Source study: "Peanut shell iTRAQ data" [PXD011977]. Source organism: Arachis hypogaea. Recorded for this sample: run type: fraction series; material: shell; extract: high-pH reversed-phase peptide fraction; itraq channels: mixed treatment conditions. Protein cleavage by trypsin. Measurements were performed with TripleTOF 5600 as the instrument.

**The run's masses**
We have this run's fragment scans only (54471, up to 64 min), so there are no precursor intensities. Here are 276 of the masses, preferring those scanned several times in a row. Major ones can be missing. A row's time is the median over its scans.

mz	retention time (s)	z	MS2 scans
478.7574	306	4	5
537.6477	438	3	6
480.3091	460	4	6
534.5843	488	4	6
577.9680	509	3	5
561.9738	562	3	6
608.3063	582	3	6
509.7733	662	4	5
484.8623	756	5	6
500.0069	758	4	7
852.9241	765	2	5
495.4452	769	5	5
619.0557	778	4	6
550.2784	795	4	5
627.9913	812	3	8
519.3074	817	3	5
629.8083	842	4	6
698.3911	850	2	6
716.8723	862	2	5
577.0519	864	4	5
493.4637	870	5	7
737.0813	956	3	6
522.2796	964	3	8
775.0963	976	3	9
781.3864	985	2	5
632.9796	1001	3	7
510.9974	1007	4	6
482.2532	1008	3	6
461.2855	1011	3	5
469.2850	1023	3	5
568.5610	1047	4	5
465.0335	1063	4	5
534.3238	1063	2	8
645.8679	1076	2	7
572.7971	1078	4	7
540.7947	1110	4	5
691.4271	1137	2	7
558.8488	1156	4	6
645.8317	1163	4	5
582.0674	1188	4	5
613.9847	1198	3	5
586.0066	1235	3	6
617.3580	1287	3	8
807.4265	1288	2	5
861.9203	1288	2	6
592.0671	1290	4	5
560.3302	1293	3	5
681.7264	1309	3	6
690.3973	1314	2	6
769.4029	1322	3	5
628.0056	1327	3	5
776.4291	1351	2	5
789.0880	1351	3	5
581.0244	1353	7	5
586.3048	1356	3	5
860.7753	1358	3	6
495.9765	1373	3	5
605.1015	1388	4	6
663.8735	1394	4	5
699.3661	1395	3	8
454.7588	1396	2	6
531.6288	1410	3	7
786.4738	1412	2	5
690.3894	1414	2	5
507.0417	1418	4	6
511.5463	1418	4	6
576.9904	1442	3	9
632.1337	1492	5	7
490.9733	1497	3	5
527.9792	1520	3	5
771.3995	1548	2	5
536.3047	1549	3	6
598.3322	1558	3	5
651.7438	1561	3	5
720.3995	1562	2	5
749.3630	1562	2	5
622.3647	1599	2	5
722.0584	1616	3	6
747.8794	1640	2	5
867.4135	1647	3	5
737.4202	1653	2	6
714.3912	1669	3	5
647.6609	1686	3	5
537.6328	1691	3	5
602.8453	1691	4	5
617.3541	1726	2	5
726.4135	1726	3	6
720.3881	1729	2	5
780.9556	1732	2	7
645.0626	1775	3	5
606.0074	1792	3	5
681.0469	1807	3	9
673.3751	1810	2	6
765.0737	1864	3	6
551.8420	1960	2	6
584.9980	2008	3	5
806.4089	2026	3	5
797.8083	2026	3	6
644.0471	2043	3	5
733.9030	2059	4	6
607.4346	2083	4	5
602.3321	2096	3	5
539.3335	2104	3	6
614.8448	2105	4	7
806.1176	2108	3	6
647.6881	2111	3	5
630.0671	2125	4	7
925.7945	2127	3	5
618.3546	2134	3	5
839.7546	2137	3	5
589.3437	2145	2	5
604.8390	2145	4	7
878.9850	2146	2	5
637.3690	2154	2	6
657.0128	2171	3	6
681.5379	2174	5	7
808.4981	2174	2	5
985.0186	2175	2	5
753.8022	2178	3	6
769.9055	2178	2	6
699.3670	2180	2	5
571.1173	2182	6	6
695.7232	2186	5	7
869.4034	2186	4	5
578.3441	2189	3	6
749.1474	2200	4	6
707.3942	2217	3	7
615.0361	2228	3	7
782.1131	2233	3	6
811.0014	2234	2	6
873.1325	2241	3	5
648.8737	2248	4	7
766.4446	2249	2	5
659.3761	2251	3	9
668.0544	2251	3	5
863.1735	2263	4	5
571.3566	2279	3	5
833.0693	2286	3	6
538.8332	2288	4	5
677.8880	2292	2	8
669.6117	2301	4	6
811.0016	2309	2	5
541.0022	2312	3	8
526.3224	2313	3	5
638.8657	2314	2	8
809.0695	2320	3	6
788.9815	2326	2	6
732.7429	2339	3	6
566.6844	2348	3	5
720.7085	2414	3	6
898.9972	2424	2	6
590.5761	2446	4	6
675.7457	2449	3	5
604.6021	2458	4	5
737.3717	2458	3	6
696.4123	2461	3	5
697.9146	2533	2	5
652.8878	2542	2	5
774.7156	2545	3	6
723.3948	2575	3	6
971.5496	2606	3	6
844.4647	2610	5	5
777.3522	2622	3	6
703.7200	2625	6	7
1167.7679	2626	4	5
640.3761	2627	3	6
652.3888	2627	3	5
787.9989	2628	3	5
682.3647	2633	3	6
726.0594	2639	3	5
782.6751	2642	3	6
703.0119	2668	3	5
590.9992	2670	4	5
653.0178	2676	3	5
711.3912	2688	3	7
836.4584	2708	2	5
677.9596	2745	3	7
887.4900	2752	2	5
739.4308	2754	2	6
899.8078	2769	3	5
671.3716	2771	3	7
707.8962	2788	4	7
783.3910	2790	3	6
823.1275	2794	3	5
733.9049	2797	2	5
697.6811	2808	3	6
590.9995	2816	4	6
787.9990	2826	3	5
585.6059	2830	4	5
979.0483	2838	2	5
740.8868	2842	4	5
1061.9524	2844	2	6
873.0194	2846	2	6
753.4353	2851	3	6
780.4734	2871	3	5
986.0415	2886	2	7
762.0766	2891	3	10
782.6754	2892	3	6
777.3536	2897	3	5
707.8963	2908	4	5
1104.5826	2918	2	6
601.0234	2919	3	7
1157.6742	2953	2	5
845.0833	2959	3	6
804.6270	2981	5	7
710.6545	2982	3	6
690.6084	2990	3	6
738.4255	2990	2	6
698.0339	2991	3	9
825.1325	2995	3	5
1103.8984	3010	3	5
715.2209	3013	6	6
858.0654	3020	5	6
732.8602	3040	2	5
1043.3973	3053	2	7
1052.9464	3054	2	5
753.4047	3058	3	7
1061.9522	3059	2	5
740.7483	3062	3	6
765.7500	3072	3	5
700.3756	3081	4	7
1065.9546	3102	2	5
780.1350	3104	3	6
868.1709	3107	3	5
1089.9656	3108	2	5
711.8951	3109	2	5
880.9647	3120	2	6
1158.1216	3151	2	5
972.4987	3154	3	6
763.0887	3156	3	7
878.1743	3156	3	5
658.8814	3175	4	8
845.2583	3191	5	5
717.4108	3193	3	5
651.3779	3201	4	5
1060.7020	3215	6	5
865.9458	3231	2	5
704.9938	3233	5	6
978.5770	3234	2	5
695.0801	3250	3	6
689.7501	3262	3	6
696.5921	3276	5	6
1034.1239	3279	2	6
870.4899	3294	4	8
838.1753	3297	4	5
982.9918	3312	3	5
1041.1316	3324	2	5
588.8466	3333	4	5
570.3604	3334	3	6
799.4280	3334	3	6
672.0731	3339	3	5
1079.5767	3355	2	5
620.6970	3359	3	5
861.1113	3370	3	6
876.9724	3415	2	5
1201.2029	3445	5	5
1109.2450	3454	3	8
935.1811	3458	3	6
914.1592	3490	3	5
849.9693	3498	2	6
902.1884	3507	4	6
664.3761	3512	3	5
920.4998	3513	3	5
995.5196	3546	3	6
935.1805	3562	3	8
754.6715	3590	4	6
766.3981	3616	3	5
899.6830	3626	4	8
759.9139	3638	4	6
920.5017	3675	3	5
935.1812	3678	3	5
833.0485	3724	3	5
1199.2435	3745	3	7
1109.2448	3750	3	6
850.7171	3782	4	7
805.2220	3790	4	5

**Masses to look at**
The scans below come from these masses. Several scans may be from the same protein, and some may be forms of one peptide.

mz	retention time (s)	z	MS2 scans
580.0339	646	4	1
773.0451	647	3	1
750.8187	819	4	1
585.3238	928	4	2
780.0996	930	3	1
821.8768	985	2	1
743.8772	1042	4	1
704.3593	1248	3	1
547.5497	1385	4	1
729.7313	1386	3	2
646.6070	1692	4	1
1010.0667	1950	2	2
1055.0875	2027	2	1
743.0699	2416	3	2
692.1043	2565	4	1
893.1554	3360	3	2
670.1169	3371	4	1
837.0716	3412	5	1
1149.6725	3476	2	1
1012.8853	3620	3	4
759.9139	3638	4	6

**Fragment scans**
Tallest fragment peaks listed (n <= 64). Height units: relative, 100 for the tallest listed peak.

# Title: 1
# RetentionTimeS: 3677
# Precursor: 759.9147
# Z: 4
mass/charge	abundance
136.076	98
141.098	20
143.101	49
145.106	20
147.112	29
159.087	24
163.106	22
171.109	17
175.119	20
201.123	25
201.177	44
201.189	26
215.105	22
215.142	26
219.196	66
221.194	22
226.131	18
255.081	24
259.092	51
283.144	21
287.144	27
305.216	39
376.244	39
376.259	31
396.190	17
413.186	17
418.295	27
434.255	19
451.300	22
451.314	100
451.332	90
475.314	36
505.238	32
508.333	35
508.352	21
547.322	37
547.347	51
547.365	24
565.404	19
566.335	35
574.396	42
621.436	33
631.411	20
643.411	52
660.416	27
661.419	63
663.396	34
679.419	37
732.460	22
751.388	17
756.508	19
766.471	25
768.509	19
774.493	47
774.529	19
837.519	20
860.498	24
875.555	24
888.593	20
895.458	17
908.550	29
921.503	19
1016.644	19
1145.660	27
Proposed sequence: (itraq8)-AVVSIIEEYFSTGDVDVAASDLK(itraq8)
Confidence: 0.98
Other candidates: none found
From: MI domain-containing protein (Ahy_B01g054119, A0A445ATC1)
Labelled peaks: 136.076 is Imm-Y; 376.244 is b1; 451.314 is y1; 475.314 is b2; 547.365 is y2-NH3; 574.396 is b3; 643.411 is b4-H2O; 661.419 is b4; 679.419 is y3; 766.471 is y4; 774.493 is b5; 908.550 is y6; 1016.644 is b7; 1145.660 is b8

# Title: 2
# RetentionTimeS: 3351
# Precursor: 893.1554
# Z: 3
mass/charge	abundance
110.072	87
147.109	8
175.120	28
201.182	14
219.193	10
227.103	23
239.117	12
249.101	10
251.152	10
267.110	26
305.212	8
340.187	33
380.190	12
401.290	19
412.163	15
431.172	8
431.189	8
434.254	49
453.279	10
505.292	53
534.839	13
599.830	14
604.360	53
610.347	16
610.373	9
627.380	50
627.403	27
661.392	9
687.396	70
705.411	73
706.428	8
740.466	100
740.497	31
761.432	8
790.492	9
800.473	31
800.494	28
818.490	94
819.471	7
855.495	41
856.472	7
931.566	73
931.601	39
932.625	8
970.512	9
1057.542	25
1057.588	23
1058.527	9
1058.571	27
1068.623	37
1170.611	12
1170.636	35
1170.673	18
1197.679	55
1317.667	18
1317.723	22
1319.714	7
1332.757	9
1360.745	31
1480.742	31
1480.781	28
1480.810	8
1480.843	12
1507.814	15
Proposed sequence: (itraq8)-EAVTIIHEYFLSDDIPELIR
Confidence: 0.99
Other candidates: none found
From: MI domain-containing protein (Ahy_B01g054119, A0A445ATC1)
Labelled peaks: 110.072 is Imm-H; 175.120 is y1; 227.103 is internal PE; 251.152 is internal IH; 267.110 is internal HE; 305.212 is intact tag; 340.187 is internal IPE; 380.190 is internal IHE; 401.290 is y3; 434.254 is b1; 505.292 is b2; 604.360 is b3; 610.347 is y5-NH3; 627.380 is y5; 687.396 is b4-H2O; 705.411 is b4; 740.466 is y6; 790.492 is a5; 800.473 is b5-H2O; 818.490 is b5; 855.495 is y7; 931.566 is b6; 970.512 is y8; 1057.542 is y9; 1068.623 is b7; 1170.636 is y10; 1197.679 is b8; 1317.723 is y11; 1360.745 is b9; 1480.781 is y12; 1507.814 is b10

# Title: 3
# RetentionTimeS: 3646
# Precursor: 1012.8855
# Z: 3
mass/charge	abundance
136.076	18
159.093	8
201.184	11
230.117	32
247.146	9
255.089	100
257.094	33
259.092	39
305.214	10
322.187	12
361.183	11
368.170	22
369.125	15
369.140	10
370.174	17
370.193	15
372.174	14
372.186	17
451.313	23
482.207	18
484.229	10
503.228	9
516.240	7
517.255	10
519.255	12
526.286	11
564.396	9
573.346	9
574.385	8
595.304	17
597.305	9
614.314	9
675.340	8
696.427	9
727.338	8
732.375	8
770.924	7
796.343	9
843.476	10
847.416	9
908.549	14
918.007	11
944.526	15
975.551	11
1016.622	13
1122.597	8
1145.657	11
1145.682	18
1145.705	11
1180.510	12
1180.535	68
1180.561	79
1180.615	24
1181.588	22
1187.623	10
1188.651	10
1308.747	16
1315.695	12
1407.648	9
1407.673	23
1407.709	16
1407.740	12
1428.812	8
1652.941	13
The same neutral mass as scan 1, in a different charge state. Recurring here: that scan's b3, b7, b8, y1 and y6.
Proposed sequence: (itraq8)-AVVSIIEEYFSTGDVDVAASDLK(itraq8)
Confidence: 0.90
Other candidates: none found
From: MI domain-containing protein (Ahy_B01g054119, A0A445ATC1)
Labelled peaks: 136.076 is Imm-Y; 305.214 is intact tag; 451.313 is y1; 564.396 is y2; 574.385 is b3; 908.549 is y6; 1016.622 is b7; 1145.682 is b8; 1308.747 is b9

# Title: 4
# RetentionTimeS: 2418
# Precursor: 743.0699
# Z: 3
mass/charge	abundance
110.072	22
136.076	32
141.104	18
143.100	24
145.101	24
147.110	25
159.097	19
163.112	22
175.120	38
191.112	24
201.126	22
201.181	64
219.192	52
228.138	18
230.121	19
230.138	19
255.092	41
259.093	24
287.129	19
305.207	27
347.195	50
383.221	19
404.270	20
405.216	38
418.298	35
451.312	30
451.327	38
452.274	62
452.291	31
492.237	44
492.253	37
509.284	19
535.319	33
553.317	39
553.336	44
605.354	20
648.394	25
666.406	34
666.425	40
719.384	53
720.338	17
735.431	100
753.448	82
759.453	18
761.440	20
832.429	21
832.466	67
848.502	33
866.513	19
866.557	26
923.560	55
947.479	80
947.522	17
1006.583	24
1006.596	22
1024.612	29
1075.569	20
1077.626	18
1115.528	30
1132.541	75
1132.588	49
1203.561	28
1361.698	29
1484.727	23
Proposed sequence: (itraq8)-FTLSLGTAGQDLNLSTER
Confidence: 0.99
Other candidates: none found
From: valine--tRNA ligase (Ahy_B06g083982, A0A444YQZ8)
Labelled peaks: 175.120 is y1; 201.126 is internal LS; 405.216 is y3; 452.274 is b1; 492.237 is y4; 535.319 is b2-H2O; 553.336 is b2; 648.394 is b3-H2O; 666.406 is b3; 735.431 is b4-H2O; 753.448 is b4; 832.466 is y7; 848.502 is b5-H2O; 866.513 is b5; 923.560 is b6; 947.479 is y8; 1006.583 is b7-H2O; 1024.612 is b7; 1077.626 is b8-H2O; 1115.528 is y10-NH3; 1132.541 is y10

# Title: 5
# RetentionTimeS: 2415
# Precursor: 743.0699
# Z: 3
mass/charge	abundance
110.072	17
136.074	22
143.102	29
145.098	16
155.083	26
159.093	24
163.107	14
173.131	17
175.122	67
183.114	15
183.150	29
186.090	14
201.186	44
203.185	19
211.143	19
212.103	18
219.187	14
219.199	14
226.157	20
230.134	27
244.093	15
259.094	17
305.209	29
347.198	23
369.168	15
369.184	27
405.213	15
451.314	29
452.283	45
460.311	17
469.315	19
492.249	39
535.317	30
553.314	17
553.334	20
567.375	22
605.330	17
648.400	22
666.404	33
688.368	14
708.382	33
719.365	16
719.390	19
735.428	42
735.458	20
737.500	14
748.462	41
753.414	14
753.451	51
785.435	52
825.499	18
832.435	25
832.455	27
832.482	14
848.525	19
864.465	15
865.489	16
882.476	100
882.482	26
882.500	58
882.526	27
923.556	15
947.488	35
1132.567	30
The same precursor as scan 4 and at about the same time. Shared peaks include that scan's b2, b4, b6, y1, y3, y4, y7 and y8.
Proposed sequence: (itraq8)-FTLSLGTAGQDLNLSTER
Confidence: 0.99
Other candidates: none found
From: valine--tRNA ligase (Ahy_B06g083982, A0A444YQZ8)
Labelled peaks: 175.122 is y1; 405.213 is y3; 452.283 is b1; 492.249 is y4; 535.317 is b2-H2O; 553.334 is b2; 605.330 is y5; 648.400 is b3-H2O; 719.365 is y6; 735.428 is b4-H2O; 753.451 is b4; 832.455 is y7; 848.525 is b5-H2O; 923.556 is b6; 947.488 is y8; 1132.567 is y10

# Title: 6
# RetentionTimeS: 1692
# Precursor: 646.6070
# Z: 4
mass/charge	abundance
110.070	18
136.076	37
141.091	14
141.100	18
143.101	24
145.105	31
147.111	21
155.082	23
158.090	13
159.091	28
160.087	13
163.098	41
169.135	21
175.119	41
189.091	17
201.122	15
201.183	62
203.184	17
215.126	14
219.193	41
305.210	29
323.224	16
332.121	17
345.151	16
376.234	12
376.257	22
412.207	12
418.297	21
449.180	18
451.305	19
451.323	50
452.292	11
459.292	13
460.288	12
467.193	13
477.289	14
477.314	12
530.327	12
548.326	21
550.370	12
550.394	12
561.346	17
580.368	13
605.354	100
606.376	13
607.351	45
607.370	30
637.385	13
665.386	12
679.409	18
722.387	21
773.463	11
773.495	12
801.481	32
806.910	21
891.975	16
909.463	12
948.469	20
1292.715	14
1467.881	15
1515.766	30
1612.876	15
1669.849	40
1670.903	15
Proposed sequence: (itraq8)-ATAGPVLGPPWQRPEN(deam)GYIVR
Confidence: 0.99
Other candidates: none found
From: Metallo-beta-lactamase domain-containing protein (Ahy_B05g076472, A0A444Z3C0)
Labelled peaks: 136.076 is Imm-Y; 158.090 is y1-NH3; 159.091 is Imm-W; 175.119 is y1; 305.210 is intact tag; 459.292 is b2-H2O; 477.289 is b2; 530.327 is b3-H2O; 548.326 is b3; 605.354 is b4; 607.351 is y5; 722.387 is y6; 801.481 is b6; 806.910 is y13²⁺; 891.975 is y15²⁺; 948.469 is y8; 1515.766 is y12; 1669.849 is y14

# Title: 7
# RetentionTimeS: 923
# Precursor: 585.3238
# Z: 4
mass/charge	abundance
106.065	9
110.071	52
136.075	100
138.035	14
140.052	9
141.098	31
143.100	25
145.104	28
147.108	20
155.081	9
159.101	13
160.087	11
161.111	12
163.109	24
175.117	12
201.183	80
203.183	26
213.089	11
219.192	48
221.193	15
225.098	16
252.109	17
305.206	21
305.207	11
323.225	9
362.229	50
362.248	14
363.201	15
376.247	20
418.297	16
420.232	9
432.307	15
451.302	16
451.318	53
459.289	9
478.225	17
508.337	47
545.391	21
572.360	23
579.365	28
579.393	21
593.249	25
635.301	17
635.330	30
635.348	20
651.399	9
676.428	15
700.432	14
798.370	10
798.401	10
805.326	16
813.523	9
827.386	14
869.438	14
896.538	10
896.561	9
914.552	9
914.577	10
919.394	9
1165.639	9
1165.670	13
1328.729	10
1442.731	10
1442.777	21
Proposed sequence: (itraq8)-GPIQLTHNYNYGPAGK(itraq8)
Confidence: 0.99
Other candidates: none found
From: chitinase (Ahy_A01g003889, A0A445EU47)
Labelled peaks: 110.071 is Imm-H; 136.075 is Imm-Y; 362.229 is b1; 451.318 is y1; 459.289 is b2; 508.337 is y2; 572.360 is b3; 676.428 is y4; 700.432 is b4; 813.523 is b5; 896.561 is b6-H2O; 914.552 is b6; 1165.670 is b8; 1328.729 is b9; 1442.777 is b10

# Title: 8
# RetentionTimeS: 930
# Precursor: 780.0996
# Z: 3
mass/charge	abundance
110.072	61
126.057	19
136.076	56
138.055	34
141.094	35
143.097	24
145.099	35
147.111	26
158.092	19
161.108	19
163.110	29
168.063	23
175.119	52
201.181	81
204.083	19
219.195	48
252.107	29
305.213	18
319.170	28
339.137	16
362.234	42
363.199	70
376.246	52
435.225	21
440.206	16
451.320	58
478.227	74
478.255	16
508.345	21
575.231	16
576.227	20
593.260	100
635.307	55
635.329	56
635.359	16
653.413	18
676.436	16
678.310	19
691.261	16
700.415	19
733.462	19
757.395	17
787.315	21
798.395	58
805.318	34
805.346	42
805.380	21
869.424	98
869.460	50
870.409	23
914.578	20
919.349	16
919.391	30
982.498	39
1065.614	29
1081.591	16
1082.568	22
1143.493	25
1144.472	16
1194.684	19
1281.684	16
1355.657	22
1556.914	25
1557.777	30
The same neutral mass as scan 7, at another charge and at about the same time. Recurring here: that scan's b1, y1, y2 and y4.
Proposed sequence: (itraq8)-GPIQLTHNYNYGPAGK(itraq8)
Confidence: 0.90
Other candidates: none found
From: chitinase (Ahy_A01g003889, A0A445EU47)
Labelled peaks: 110.072 is Imm-H; 136.076 is Imm-Y; 305.213 is intact tag; 362.234 is b1; 451.320 is y1; 508.345 is y2; 676.436 is y4; 733.462 is y5; 914.578 is b6

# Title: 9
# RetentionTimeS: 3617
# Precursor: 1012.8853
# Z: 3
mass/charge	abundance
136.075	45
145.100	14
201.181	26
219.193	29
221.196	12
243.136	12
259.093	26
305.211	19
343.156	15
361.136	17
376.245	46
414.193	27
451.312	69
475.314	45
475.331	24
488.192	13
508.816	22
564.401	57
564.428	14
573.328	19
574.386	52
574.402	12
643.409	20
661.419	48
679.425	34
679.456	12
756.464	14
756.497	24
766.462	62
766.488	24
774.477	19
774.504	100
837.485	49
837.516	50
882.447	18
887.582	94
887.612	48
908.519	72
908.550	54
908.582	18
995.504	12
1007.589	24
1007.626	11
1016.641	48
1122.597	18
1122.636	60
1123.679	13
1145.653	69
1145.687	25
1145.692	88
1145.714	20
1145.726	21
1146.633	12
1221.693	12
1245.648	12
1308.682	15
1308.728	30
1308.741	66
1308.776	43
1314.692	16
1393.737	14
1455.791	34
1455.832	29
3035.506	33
The same precursor as scan 3 and at about the same time. The peaks in common include scan 3's b3, b7, b8, b9, y1, y2 and y6.
Proposed sequence: (itraq8)-AVVSIIEEYFSTGDVDVAASDLK(itraq8)
Confidence: 0.99
Other candidates: none found
From: MI domain-containing protein (Ahy_B01g054119, A0A445ATC1)
Labelled peaks: 136.075 is Imm-Y; 259.093 is internal EE; 305.211 is intact tag; 361.136 is internal STGD; 376.245 is b1; 451.312 is y1; 475.314 is b2; 564.401 is y2; 574.386 is b3; 643.409 is b4-H2O; 661.419 is b4; 679.425 is y3; 756.497 is b5-H2O; 766.462 is y4; 774.504 is b5; 837.485 is y5; 887.582 is b6; 908.550 is y6; 1007.589 is y7; 1016.641 is b7; 1122.636 is y8; 1145.687 is b8; 1221.693 is y9; 1308.741 is b9; 1393.737 is y11; 1455.791 is b10

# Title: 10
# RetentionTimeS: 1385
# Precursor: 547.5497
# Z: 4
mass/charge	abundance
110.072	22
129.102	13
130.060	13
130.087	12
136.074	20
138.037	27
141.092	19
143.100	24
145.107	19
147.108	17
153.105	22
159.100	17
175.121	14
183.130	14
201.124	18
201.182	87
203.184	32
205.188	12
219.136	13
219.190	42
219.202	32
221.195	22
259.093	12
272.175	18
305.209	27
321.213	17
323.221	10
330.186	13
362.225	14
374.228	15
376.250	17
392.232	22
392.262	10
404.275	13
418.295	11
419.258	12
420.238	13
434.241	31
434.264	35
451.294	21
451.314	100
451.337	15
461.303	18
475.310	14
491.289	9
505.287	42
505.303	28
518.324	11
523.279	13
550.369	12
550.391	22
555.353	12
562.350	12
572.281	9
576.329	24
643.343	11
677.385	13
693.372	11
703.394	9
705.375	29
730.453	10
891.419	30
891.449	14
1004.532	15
Proposed sequence: (itraq8)-EAAEEGLISSSQMVK(itraq8)
Confidence: 0.99
Other candidates: none found
From: MI domain-containing protein (Ahy_B01g054119, A0A445ATC1)
Labelled peaks: 434.264 is b1; 451.314 is y1; 505.287 is b2; 550.391 is y2; 576.329 is b3; 677.385 is y10²⁺; 705.375 is b4; 891.449 is b6; 1004.532 is b7

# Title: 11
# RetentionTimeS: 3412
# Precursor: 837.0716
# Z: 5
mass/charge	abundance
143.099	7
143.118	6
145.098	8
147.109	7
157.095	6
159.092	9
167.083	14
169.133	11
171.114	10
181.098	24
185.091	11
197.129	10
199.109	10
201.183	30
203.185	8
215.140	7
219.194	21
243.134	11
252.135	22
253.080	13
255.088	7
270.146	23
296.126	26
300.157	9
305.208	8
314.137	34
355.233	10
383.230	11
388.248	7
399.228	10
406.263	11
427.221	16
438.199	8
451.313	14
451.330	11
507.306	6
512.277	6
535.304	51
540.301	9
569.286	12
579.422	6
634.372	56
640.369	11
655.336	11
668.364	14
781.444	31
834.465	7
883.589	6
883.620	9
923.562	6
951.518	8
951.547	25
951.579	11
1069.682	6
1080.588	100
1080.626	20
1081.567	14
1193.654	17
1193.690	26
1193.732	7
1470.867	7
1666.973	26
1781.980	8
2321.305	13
Proposed sequence: (itraq8)-TEVFGLEIPTAIEGVPSEILDPVNTWADK(itraq8)K(itraq8)
Confidence: 0.90
Other candidates: none found
From: phosphoenolpyruvate carboxykinase (ATP) (Ahy_A08g038631, A0A445BU86)
Labelled peaks: 143.118 is internal GL-CO; 159.092 is Imm-W; 167.083 is internal PS-H2O; 169.133 is internal VP-CO; 171.114 is internal GL; 181.098 is internal PT-H2O; 185.091 is internal PS; 197.129 is internal VP; 199.109 is internal PT; 215.140 is internal LE-CO; 243.134 is internal LE; 252.135 is internal PTA-H2O; 270.146 is internal PTA; 296.126 is internal PSE-H2O; 300.157 is internal GLE; 314.137 is internal PSE; 383.230 is internal IPTA; 406.263 is b1; 427.221 is internal PSEI; 451.313 is y1; 507.306 is a2; 535.304 is b2; 540.301 is internal PSEIL; 634.372 is b3; 655.336 is internal PSEILD; 781.444 is b4; 883.620 is y2; 951.547 is b6; 1069.682 is y4; 1080.588 is b7; 1193.690 is b8; 1470.867 is y7; 1666.973 is y9; 1781.980 is y10; 2321.305 is y15

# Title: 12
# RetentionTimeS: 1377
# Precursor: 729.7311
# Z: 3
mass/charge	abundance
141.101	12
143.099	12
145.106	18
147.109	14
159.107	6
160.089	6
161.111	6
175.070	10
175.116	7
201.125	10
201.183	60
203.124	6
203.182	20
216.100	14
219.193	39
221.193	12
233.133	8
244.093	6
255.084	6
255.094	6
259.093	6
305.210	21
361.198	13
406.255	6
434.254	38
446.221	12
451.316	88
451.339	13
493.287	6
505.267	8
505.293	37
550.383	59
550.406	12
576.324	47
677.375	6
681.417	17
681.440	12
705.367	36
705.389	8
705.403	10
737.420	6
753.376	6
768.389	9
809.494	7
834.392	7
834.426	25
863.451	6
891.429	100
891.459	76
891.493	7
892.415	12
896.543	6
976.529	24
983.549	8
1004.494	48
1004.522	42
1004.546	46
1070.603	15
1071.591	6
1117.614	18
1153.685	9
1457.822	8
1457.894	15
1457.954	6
Same neutral mass as scan 10, at another charge and at about the same time. The peaks in common include scan 10's b1, b2, b3, b4, b6, b7, y1 and y2.
Proposed sequence: (itraq8)-EAAEEGLISSSQMVK(itraq8)
Confidence: 0.99
Other candidates: none found
From: MI domain-containing protein (Ahy_B01g054119, A0A445ATC1)
Labelled peaks: 175.070 is internal SS; 201.125 is internal IS; 216.100 is internal SQ; 259.093 is internal EE; 305.210 is intact tag; 406.255 is a1; 434.254 is b1; 451.316 is y1; 505.293 is b2; 550.383 is y2; 576.324 is b3; 677.375 is a4; 681.417 is y3; 705.367 is b4; 809.494 is y4; 834.426 is b5; 891.429 is b6; 976.529 is a7; 983.549 is y6; 1004.522 is b7; 1070.603 is y7; 1117.614 is b8

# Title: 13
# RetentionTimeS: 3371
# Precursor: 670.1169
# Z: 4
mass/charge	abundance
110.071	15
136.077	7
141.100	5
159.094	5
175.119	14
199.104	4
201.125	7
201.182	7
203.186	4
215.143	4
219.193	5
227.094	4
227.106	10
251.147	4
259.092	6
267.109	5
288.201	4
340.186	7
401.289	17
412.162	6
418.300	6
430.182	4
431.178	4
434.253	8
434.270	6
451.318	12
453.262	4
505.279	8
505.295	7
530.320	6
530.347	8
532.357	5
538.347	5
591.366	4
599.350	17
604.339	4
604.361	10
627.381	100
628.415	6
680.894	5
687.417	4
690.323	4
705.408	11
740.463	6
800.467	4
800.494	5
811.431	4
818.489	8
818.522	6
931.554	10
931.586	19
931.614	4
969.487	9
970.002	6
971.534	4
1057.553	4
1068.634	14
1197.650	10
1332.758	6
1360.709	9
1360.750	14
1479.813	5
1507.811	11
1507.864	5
Same neutral mass as scan 2, in a different charge state and at about the same time. Shared peaks include scan 2's b7, b9, b10, y1, y3, y5, y6 and y9.
Proposed sequence: (itraq8)-EAVTIIHEYFLSDDIPELIR
Confidence: 0.99
Other candidates: none found
From: MI domain-containing protein (Ahy_B01g054119, A0A445ATC1)
Labelled peaks: 110.071 is Imm-H; 136.077 is Imm-Y; 175.119 is y1; 201.125 is internal VT; 267.109 is internal HE; 288.201 is y2; 340.186 is internal IPE; 401.289 is y3; 431.178 is internal LSDD; 434.253 is b1; 505.295 is b2; 530.320 is y4; 599.350 is b8²⁺; 604.361 is b3; 627.381 is y5; 705.408 is b4; 740.463 is y6; 800.494 is b5-H2O; 818.489 is b5; 931.586 is b6; 969.487 is b14²⁺; 1057.553 is y9; 1068.634 is b7; 1360.750 is b9; 1479.813 is a10; 1507.811 is b10

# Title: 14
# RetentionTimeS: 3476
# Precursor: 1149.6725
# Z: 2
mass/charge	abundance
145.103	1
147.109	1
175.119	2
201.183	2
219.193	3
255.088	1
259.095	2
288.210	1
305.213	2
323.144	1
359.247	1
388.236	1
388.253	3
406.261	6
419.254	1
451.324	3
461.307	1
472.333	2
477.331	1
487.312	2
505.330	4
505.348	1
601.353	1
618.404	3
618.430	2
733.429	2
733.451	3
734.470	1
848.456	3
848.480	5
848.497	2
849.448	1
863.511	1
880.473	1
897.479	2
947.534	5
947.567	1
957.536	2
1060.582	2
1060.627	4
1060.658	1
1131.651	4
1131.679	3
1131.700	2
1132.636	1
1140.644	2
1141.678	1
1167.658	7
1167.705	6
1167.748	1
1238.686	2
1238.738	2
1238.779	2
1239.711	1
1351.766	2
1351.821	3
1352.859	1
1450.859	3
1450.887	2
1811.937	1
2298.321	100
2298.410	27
Proposed sequence: (itraq8)-TVIDDVLAPLNLEEIAIR
Confidence: 0.99
Other candidates: none found
From: MI domain-containing protein (Ahy_B01g054119, A0A445ATC1)
Labelled peaks: 175.119 is y1; 305.213 is intact tag; 359.247 is y3; 406.261 is b1; 472.333 is y4; 477.331 is a2; 487.312 is b2-H2O; 505.330 is b2; 618.404 is b3; 733.429 is b4; 848.456 is b5; 947.534 is b6; 957.536 is y8; 1060.627 is b7; 1131.651 is b8; 1140.644 is precursor-H2O²⁺; 1167.658 is y10; 1238.686 is y11; 1351.821 is y12; 1450.859 is y13; 2298.321 is precursor

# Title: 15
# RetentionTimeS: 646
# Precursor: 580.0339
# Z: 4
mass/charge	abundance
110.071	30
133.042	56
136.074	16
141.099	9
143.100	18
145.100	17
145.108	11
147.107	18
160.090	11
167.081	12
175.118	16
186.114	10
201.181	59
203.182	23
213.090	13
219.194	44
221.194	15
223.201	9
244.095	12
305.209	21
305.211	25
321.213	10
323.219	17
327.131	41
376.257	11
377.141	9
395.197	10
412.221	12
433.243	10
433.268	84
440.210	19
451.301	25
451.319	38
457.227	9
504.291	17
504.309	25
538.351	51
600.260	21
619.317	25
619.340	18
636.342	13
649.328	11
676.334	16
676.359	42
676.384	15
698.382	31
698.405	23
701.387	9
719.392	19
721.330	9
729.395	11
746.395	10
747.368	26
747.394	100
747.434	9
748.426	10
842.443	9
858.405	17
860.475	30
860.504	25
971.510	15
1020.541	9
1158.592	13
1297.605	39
Proposed sequence: (itraq8)-QADGALC(cam)PNN(deam)LC(cam)C(cam)SK(itraq8)
Confidence: 0.45
Other candidates: (itraq8)-QADGALC(cam)PN(deam)NLC(cam)C(cam)SK(itraq8) (0.45); (itraq8)-QADGALC(cam)PNNLC(cam)C(cam)SK(itraq8) selected as M+1 (0.10)
From: chitinase (Ahy_A01g003889, A0A445EU47) (or a close relative)
Labelled peaks, assuming the first: 133.042 is Imm-C(cam); 244.095 is internal ADG; 305.211 is intact tag; 327.131 is internal PNN(deam); 433.268 is b1; 451.319 is y1; 504.309 is b2; 538.351 is y2; 619.340 is b3; 676.359 is b4; 698.382 is y3; 729.395 is b5-H2O; 747.394 is b5; 858.405 is y4; 860.475 is b6; 971.510 is y5; 1297.605 is y8

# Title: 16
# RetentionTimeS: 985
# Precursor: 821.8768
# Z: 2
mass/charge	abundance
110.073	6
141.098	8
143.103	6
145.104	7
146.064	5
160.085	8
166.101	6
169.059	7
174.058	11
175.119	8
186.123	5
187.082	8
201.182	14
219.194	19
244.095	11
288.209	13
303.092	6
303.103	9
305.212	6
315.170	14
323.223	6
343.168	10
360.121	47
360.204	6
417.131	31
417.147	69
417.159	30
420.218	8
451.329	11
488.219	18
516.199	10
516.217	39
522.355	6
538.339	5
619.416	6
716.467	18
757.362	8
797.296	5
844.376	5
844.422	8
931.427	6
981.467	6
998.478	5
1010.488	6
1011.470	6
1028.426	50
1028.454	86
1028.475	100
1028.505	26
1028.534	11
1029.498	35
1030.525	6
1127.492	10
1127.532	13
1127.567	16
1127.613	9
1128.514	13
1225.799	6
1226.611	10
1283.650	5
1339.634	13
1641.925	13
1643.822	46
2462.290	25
Proposed sequence: (ac)-MEGGVVPSSSSSSAYR
Confidence: 0.99
Other candidates: none found
From: ZF-HD dimerization-type domain-containing protein (Ahy_B05g075611, A0A444Z1L5)
Labelled peaks: 146.064 is a1; 174.058 is b1; 175.119 is y1; 244.095 is internal EGG; 303.103 is b2; 360.121 is b3; 417.147 is b4; 488.219 is a5; 516.217 is b5; 757.362 is y7; 844.376 is y8; 931.427 is y9; 1028.475 is y10; 1127.532 is y11; 1226.611 is y12; 1283.650 is y13

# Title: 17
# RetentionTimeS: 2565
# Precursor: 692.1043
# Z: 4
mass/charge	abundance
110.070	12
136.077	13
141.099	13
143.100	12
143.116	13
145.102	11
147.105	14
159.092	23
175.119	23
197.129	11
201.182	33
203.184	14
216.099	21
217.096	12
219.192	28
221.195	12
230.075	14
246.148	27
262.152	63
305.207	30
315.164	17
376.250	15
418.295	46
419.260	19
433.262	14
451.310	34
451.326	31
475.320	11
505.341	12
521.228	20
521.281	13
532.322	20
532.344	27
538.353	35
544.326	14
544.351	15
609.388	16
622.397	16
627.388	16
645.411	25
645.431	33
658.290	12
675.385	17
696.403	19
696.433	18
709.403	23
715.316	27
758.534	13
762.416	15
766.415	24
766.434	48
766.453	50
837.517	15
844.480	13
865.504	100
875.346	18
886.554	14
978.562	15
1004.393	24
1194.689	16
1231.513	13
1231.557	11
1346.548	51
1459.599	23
Proposed sequence: (itraq8)-ISGFGVITNIIN(deam)GGIEC(cam)GHGSDSR
Confidence: 0.85
Other candidates: none found
From: chitinase (Ahy_A01g003889, A0A445EU47)
Labelled peaks: 110.070 is Imm-H; 175.119 is y1; 230.075 is internal N(deam)GG; 262.152 is y2; 418.295 is b1; 521.228 is y5; 658.290 is y6; 715.316 is y7; 766.434 is b5; 837.517 is a6; 865.504 is b6; 875.346 is y8; 1004.393 is y9; 1231.513 is y12; 1346.548 is y13; 1459.599 is y14

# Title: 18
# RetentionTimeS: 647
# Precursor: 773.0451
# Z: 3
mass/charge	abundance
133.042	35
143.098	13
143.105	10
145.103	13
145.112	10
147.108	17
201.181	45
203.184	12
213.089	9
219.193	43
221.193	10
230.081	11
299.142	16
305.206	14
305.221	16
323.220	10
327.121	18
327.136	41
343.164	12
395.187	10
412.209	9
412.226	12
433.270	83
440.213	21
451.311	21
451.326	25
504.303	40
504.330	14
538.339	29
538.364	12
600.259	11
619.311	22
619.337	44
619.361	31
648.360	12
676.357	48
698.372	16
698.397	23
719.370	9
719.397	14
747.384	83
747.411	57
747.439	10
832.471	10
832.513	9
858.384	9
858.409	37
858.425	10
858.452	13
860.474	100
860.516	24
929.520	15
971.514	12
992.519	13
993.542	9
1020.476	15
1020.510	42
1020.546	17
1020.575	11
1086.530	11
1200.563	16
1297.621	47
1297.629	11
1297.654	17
Proposed sequence: (itraq8)-QADGALC(cam)PNN(deam)LC(cam)C(cam)SK(itraq8)
Confidence: 0.60
Other candidates: (itraq8)-QADGALC(cam)PN(deam)NLC(cam)C(cam)SK(itraq8) (0.35)
From: chitinase (Ahy_A01g003889, A0A445EU47) (or a close relative)
Labelled peaks, assuming the first: 133.042 is Imm-C(cam); 433.270 is b1; 440.213 is internal PNN(deam)L; 451.311 is y1; 504.303 is b2; 619.337 is b3; 648.360 is a4; 676.357 is b4; 698.372 is y3; 719.397 is a5; 747.384 is b5; 858.409 is y4; 860.474 is b6; 971.514 is y5; 1020.510 is b7; 1086.530 is y6; 1200.563 is y7; 1297.621 is y8

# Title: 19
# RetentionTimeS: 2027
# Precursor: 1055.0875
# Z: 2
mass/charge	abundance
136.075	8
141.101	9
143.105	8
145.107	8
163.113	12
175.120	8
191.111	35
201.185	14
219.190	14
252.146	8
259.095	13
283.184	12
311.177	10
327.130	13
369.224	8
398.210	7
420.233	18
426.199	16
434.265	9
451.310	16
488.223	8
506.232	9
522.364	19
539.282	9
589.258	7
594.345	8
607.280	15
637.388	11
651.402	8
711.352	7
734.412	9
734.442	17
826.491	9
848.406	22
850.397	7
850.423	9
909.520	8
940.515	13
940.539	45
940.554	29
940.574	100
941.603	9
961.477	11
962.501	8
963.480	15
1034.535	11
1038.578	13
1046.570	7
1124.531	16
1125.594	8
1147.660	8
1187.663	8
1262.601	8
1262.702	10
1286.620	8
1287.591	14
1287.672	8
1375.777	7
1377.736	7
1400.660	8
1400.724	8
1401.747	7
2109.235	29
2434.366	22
Proposed sequence: (itraq8)-DSLDDLALDIPN(deam)AK(itraq8)
Confidence: 0.70
Other candidates: none found
From: MI domain-containing protein (Ahy_B01g054119, A0A445ATC1), if the peptide is right
Labelled peaks: 420.233 is b1; 451.310 is y1; 522.364 is y2; 637.388 is y3; 734.442 is y4; 850.397 is b5; 963.480 is b6; 1034.535 is b7; 1046.570 is precursor-NH3²⁺

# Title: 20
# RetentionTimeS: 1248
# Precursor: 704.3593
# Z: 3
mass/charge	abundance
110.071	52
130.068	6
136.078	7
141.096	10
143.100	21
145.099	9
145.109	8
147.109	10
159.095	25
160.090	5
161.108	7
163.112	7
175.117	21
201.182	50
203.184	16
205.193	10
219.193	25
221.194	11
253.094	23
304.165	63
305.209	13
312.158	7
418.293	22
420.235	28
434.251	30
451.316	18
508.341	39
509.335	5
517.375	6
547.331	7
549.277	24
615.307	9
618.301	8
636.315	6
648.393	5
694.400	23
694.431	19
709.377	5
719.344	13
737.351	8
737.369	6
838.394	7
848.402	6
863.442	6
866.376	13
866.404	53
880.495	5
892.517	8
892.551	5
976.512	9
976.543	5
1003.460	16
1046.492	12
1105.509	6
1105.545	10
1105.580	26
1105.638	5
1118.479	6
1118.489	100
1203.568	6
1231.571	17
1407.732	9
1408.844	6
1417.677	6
Proposed sequence: (itraq8)-DESTEHDLWWGK(itraq8)
Confidence: 0.99
Other candidates: none found
From: phosphoenolpyruvate carboxykinase (ATP) (Ahy_A08g038631, A0A445BU86)
Labelled peaks: 110.071 is Imm-H; 159.095 is Imm-W; 253.094 is internal HD; 420.235 is b1; 451.316 is y1; 508.341 is y2; 549.277 is b2; 618.301 is b3-H2O; 636.315 is b3; 694.431 is y3; 719.344 is b4-H2O; 737.369 is b4; 848.402 is b5-H2O; 866.404 is b5; 880.495 is y4; 976.543 is y5-NH3; 1003.460 is b6; 1118.489 is b7; 1231.571 is b8

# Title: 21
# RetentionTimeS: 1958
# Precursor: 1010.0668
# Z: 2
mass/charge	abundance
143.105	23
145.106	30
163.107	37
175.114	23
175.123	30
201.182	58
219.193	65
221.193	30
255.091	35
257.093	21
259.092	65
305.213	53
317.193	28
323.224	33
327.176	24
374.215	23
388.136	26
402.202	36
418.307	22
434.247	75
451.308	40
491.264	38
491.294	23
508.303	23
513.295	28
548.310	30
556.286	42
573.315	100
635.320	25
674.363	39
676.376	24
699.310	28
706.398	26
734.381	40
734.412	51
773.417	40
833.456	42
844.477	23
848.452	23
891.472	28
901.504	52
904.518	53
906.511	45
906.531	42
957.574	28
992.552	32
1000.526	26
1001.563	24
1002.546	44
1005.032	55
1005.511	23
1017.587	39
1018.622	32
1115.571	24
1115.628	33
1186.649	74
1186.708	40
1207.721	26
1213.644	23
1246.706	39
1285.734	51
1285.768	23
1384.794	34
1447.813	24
Proposed sequence: (itraq8)-EGGSVVALTGAVTPPGFR
Confidence: 0.99
Other candidates: none found
From: Enoyl reductase (ER) domain-containing protein (Ahy_B03g062760, A0A444ZV87)
Labelled peaks: 305.213 is intact tag; 434.247 is b1; 556.286 is y5-NH3; 573.315 is y5; 635.320 is b4; 674.363 is y6; 734.412 is b5; 773.417 is y7; 833.456 is b6; 844.477 is y8; 901.504 is y9; 904.518 is b7; 1001.563 is precursor-NH3²⁺; 1002.546 is y10; 1017.587 is b8; 1115.628 is y11; 1186.649 is y12; 1246.706 is b11; 1285.734 is y13; 1384.794 is y14

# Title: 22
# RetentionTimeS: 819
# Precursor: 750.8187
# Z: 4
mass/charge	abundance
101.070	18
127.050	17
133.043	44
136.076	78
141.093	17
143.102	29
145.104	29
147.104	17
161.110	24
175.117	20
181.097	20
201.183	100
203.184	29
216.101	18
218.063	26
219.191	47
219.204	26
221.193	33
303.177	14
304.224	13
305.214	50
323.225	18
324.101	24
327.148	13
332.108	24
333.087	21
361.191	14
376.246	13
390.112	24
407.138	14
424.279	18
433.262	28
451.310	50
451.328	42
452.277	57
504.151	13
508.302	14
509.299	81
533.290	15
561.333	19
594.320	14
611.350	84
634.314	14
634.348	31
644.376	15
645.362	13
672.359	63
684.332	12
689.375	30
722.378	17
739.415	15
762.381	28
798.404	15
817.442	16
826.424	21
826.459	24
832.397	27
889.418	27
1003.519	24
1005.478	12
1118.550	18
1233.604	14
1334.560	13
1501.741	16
Proposed sequence: (itraq8)-FGYC(cam)GNTN(deam)DYC(cam)GDGC(cam)QSQC(cam)K(itraq8)
Confidence: 0.60
Other candidates: (itraq8)-FGYC(cam)GN(deam)TNDYC(cam)GDGC(cam)QSQC(cam)K(itraq8) (0.30)
From: chitinase (Ahy_A01g003889, A0A445EU47)
Labelled peaks, assuming the first: 101.070 is Imm-Q; 133.043 is Imm-C(cam); 136.076 is Imm-Y; 305.214 is intact tag; 332.108 is internal TN(deam)D; 333.087 is internal C(cam)GD; 424.279 is a1; 451.310 is y1; 452.277 is b1; 509.299 is b2; 594.320 is y2-NH3; 611.350 is y2; 644.376 is a3; 672.359 is b3; 722.378 is y3-NH3; 739.415 is y3; 826.424 is y4; 832.397 is b4; 889.418 is b5; 1334.560 is b9

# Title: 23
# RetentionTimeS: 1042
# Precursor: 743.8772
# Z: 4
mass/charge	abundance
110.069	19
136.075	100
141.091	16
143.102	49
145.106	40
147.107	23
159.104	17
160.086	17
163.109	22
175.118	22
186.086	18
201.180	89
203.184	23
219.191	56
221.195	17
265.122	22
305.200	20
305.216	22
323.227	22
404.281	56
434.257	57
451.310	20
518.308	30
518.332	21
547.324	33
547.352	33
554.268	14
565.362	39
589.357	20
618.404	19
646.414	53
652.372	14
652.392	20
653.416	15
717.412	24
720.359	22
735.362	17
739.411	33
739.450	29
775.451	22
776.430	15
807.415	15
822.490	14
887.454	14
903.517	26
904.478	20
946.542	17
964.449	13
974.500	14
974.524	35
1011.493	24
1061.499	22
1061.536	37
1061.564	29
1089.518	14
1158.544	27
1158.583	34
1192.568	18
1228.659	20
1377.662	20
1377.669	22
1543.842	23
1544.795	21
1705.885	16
Proposed sequence: (itraq8)-VNAQADAYEYSVEYDQTNK(itraq8)R
Confidence: 0.90
Other candidates: none found
From: MPN domain-containing protein (Ahy_A08g040750, A0A445C072)
Labelled peaks: 136.075 is Imm-Y; 175.118 is y1; 404.281 is b1; 518.332 is b2; 589.357 is b3; 717.412 is b4; 974.524 is b7; 1192.568 is y17²⁺; 1228.659 is y7

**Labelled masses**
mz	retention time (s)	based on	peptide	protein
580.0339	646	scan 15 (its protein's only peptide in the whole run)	(itraq8)-QADGALC(cam)PNN(deam)LC(cam)C(cam)SK(itraq8) (modification uncertain)	chitinase (A0A445EU47) (or a close relative) (rests on one peptide)
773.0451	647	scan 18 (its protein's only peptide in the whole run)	(itraq8)-QADGALC(cam)PNN(deam)LC(cam)C(cam)SK(itraq8) (site uncertain)	chitinase (A0A445EU47) (or a close relative) (rests on one peptide)
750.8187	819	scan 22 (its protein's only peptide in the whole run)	(itraq8)-FGYC(cam)GNTN(deam)DYC(cam)GDGC(cam)QSQC(cam)K(itraq8) (site uncertain)	chitinase (A0A445EU47) (rests on one peptide)
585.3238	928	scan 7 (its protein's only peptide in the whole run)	(itraq8)-GPIQLTHNYNYGPAGK(itraq8)	chitinase (A0A445EU47) (rests on one peptide)
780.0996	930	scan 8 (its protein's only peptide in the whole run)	(itraq8)-GPIQLTHNYNYGPAGK(itraq8)	chitinase (A0A445EU47) (rests on one peptide)
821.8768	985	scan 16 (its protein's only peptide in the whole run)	(ac)-MEGGVVPSSSSSSAYR	ZF-HD dimerization-type domain-containing protein (A0A444Z1L5) (rests on one peptide)
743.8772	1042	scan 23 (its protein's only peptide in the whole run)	(itraq8)-VNAQADAYEYSVEYDQTNK(itraq8)R	MPN domain-containing protein (A0A445C072) (rests on one peptide)
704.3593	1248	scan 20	(itraq8)-DESTEHDLWWGK(itraq8)	phosphoenolpyruvate carboxykinase (ATP) (A0A445BU86)
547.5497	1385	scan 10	(itraq8)-EAAEEGLISSSQMVK(itraq8)	MI domain-containing protein (A0A445ATC1)
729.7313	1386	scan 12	(itraq8)-EAAEEGLISSSQMVK(itraq8)	MI domain-containing protein (A0A445ATC1)
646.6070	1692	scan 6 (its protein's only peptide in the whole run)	(itraq8)-ATAGPVLGPPWQRPEN(deam)GYIVR	Metallo-beta-lactamase domain-containing protein (A0A444Z3C0) (rests on one peptide)
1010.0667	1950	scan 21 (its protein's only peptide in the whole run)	(itraq8)-EGGSVVALTGAVTPPGFR	Enoyl reductase (ER) domain-containing protein (A0A444ZV87) (rests on one peptide)
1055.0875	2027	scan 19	(itraq8)-DSLDDLALDIPN(deam)AK(itraq8) (uncertain)	MI domain-containing protein (A0A445ATC1), if the peptide is right
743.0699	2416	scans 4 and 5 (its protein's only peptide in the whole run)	(itraq8)-FTLSLGTAGQDLNLSTER	valine--tRNA ligase (A0A444YQZ8) (rests on one peptide)
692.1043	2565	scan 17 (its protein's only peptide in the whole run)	(itraq8)-ISGFGVITNIIN(deam)GGIEC(cam)GHGSDSR	chitinase (A0A445EU47) (rests on one peptide)
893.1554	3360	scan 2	(itraq8)-EAVTIIHEYFLSDDIPELIR	MI domain-containing protein (A0A445ATC1)
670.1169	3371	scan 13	(itraq8)-EAVTIIHEYFLSDDIPELIR	MI domain-containing protein (A0A445ATC1)
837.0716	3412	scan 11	(itraq8)-TEVFGLEIPTAIEGVPSEILDPVNTWADK(itraq8)K(itraq8)	phosphoenolpyruvate carboxykinase (ATP) (A0A445BU86)
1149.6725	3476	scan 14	(itraq8)-TVIDDVLAPLNLEEIAIR	MI domain-containing protein (A0A445ATC1)
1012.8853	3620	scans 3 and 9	(itraq8)-AVVSIIEEYFSTGDVDVAASDLK(itraq8)	MI domain-containing protein (A0A445ATC1)
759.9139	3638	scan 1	(itraq8)-AVVSIIEEYFSTGDVDVAASDLK(itraq8)	MI domain-containing protein (A0A445ATC1)

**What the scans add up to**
- Scans 1, 2, 3, 9, 10, 12, 13 and 14: 4 peptides of MI domain-containing protein (Ahy_B01g054119, A0A445ATC1). These scans cover residues 128-150, 349-363, 426-445 and 527-544 of its 954 residues. Scan 19 may belong here too.
- Scans 7, 8, 15, 17, 18 and 22: 4 peptides of chitinase (Ahy_A01g003889, A0A445EU47). These scans cover residues 35-69, 200-215 and 273-296 of its 328 residues. 1 of the peptides could also come from a close relative.
- Scans 11 and 20: 2 peptides of phosphoenolpyruvate carboxykinase (ATP) (Ahy_A08g038631, A0A445BU86). These scans cover residues 211-222 and 632-661 of its 703 residues.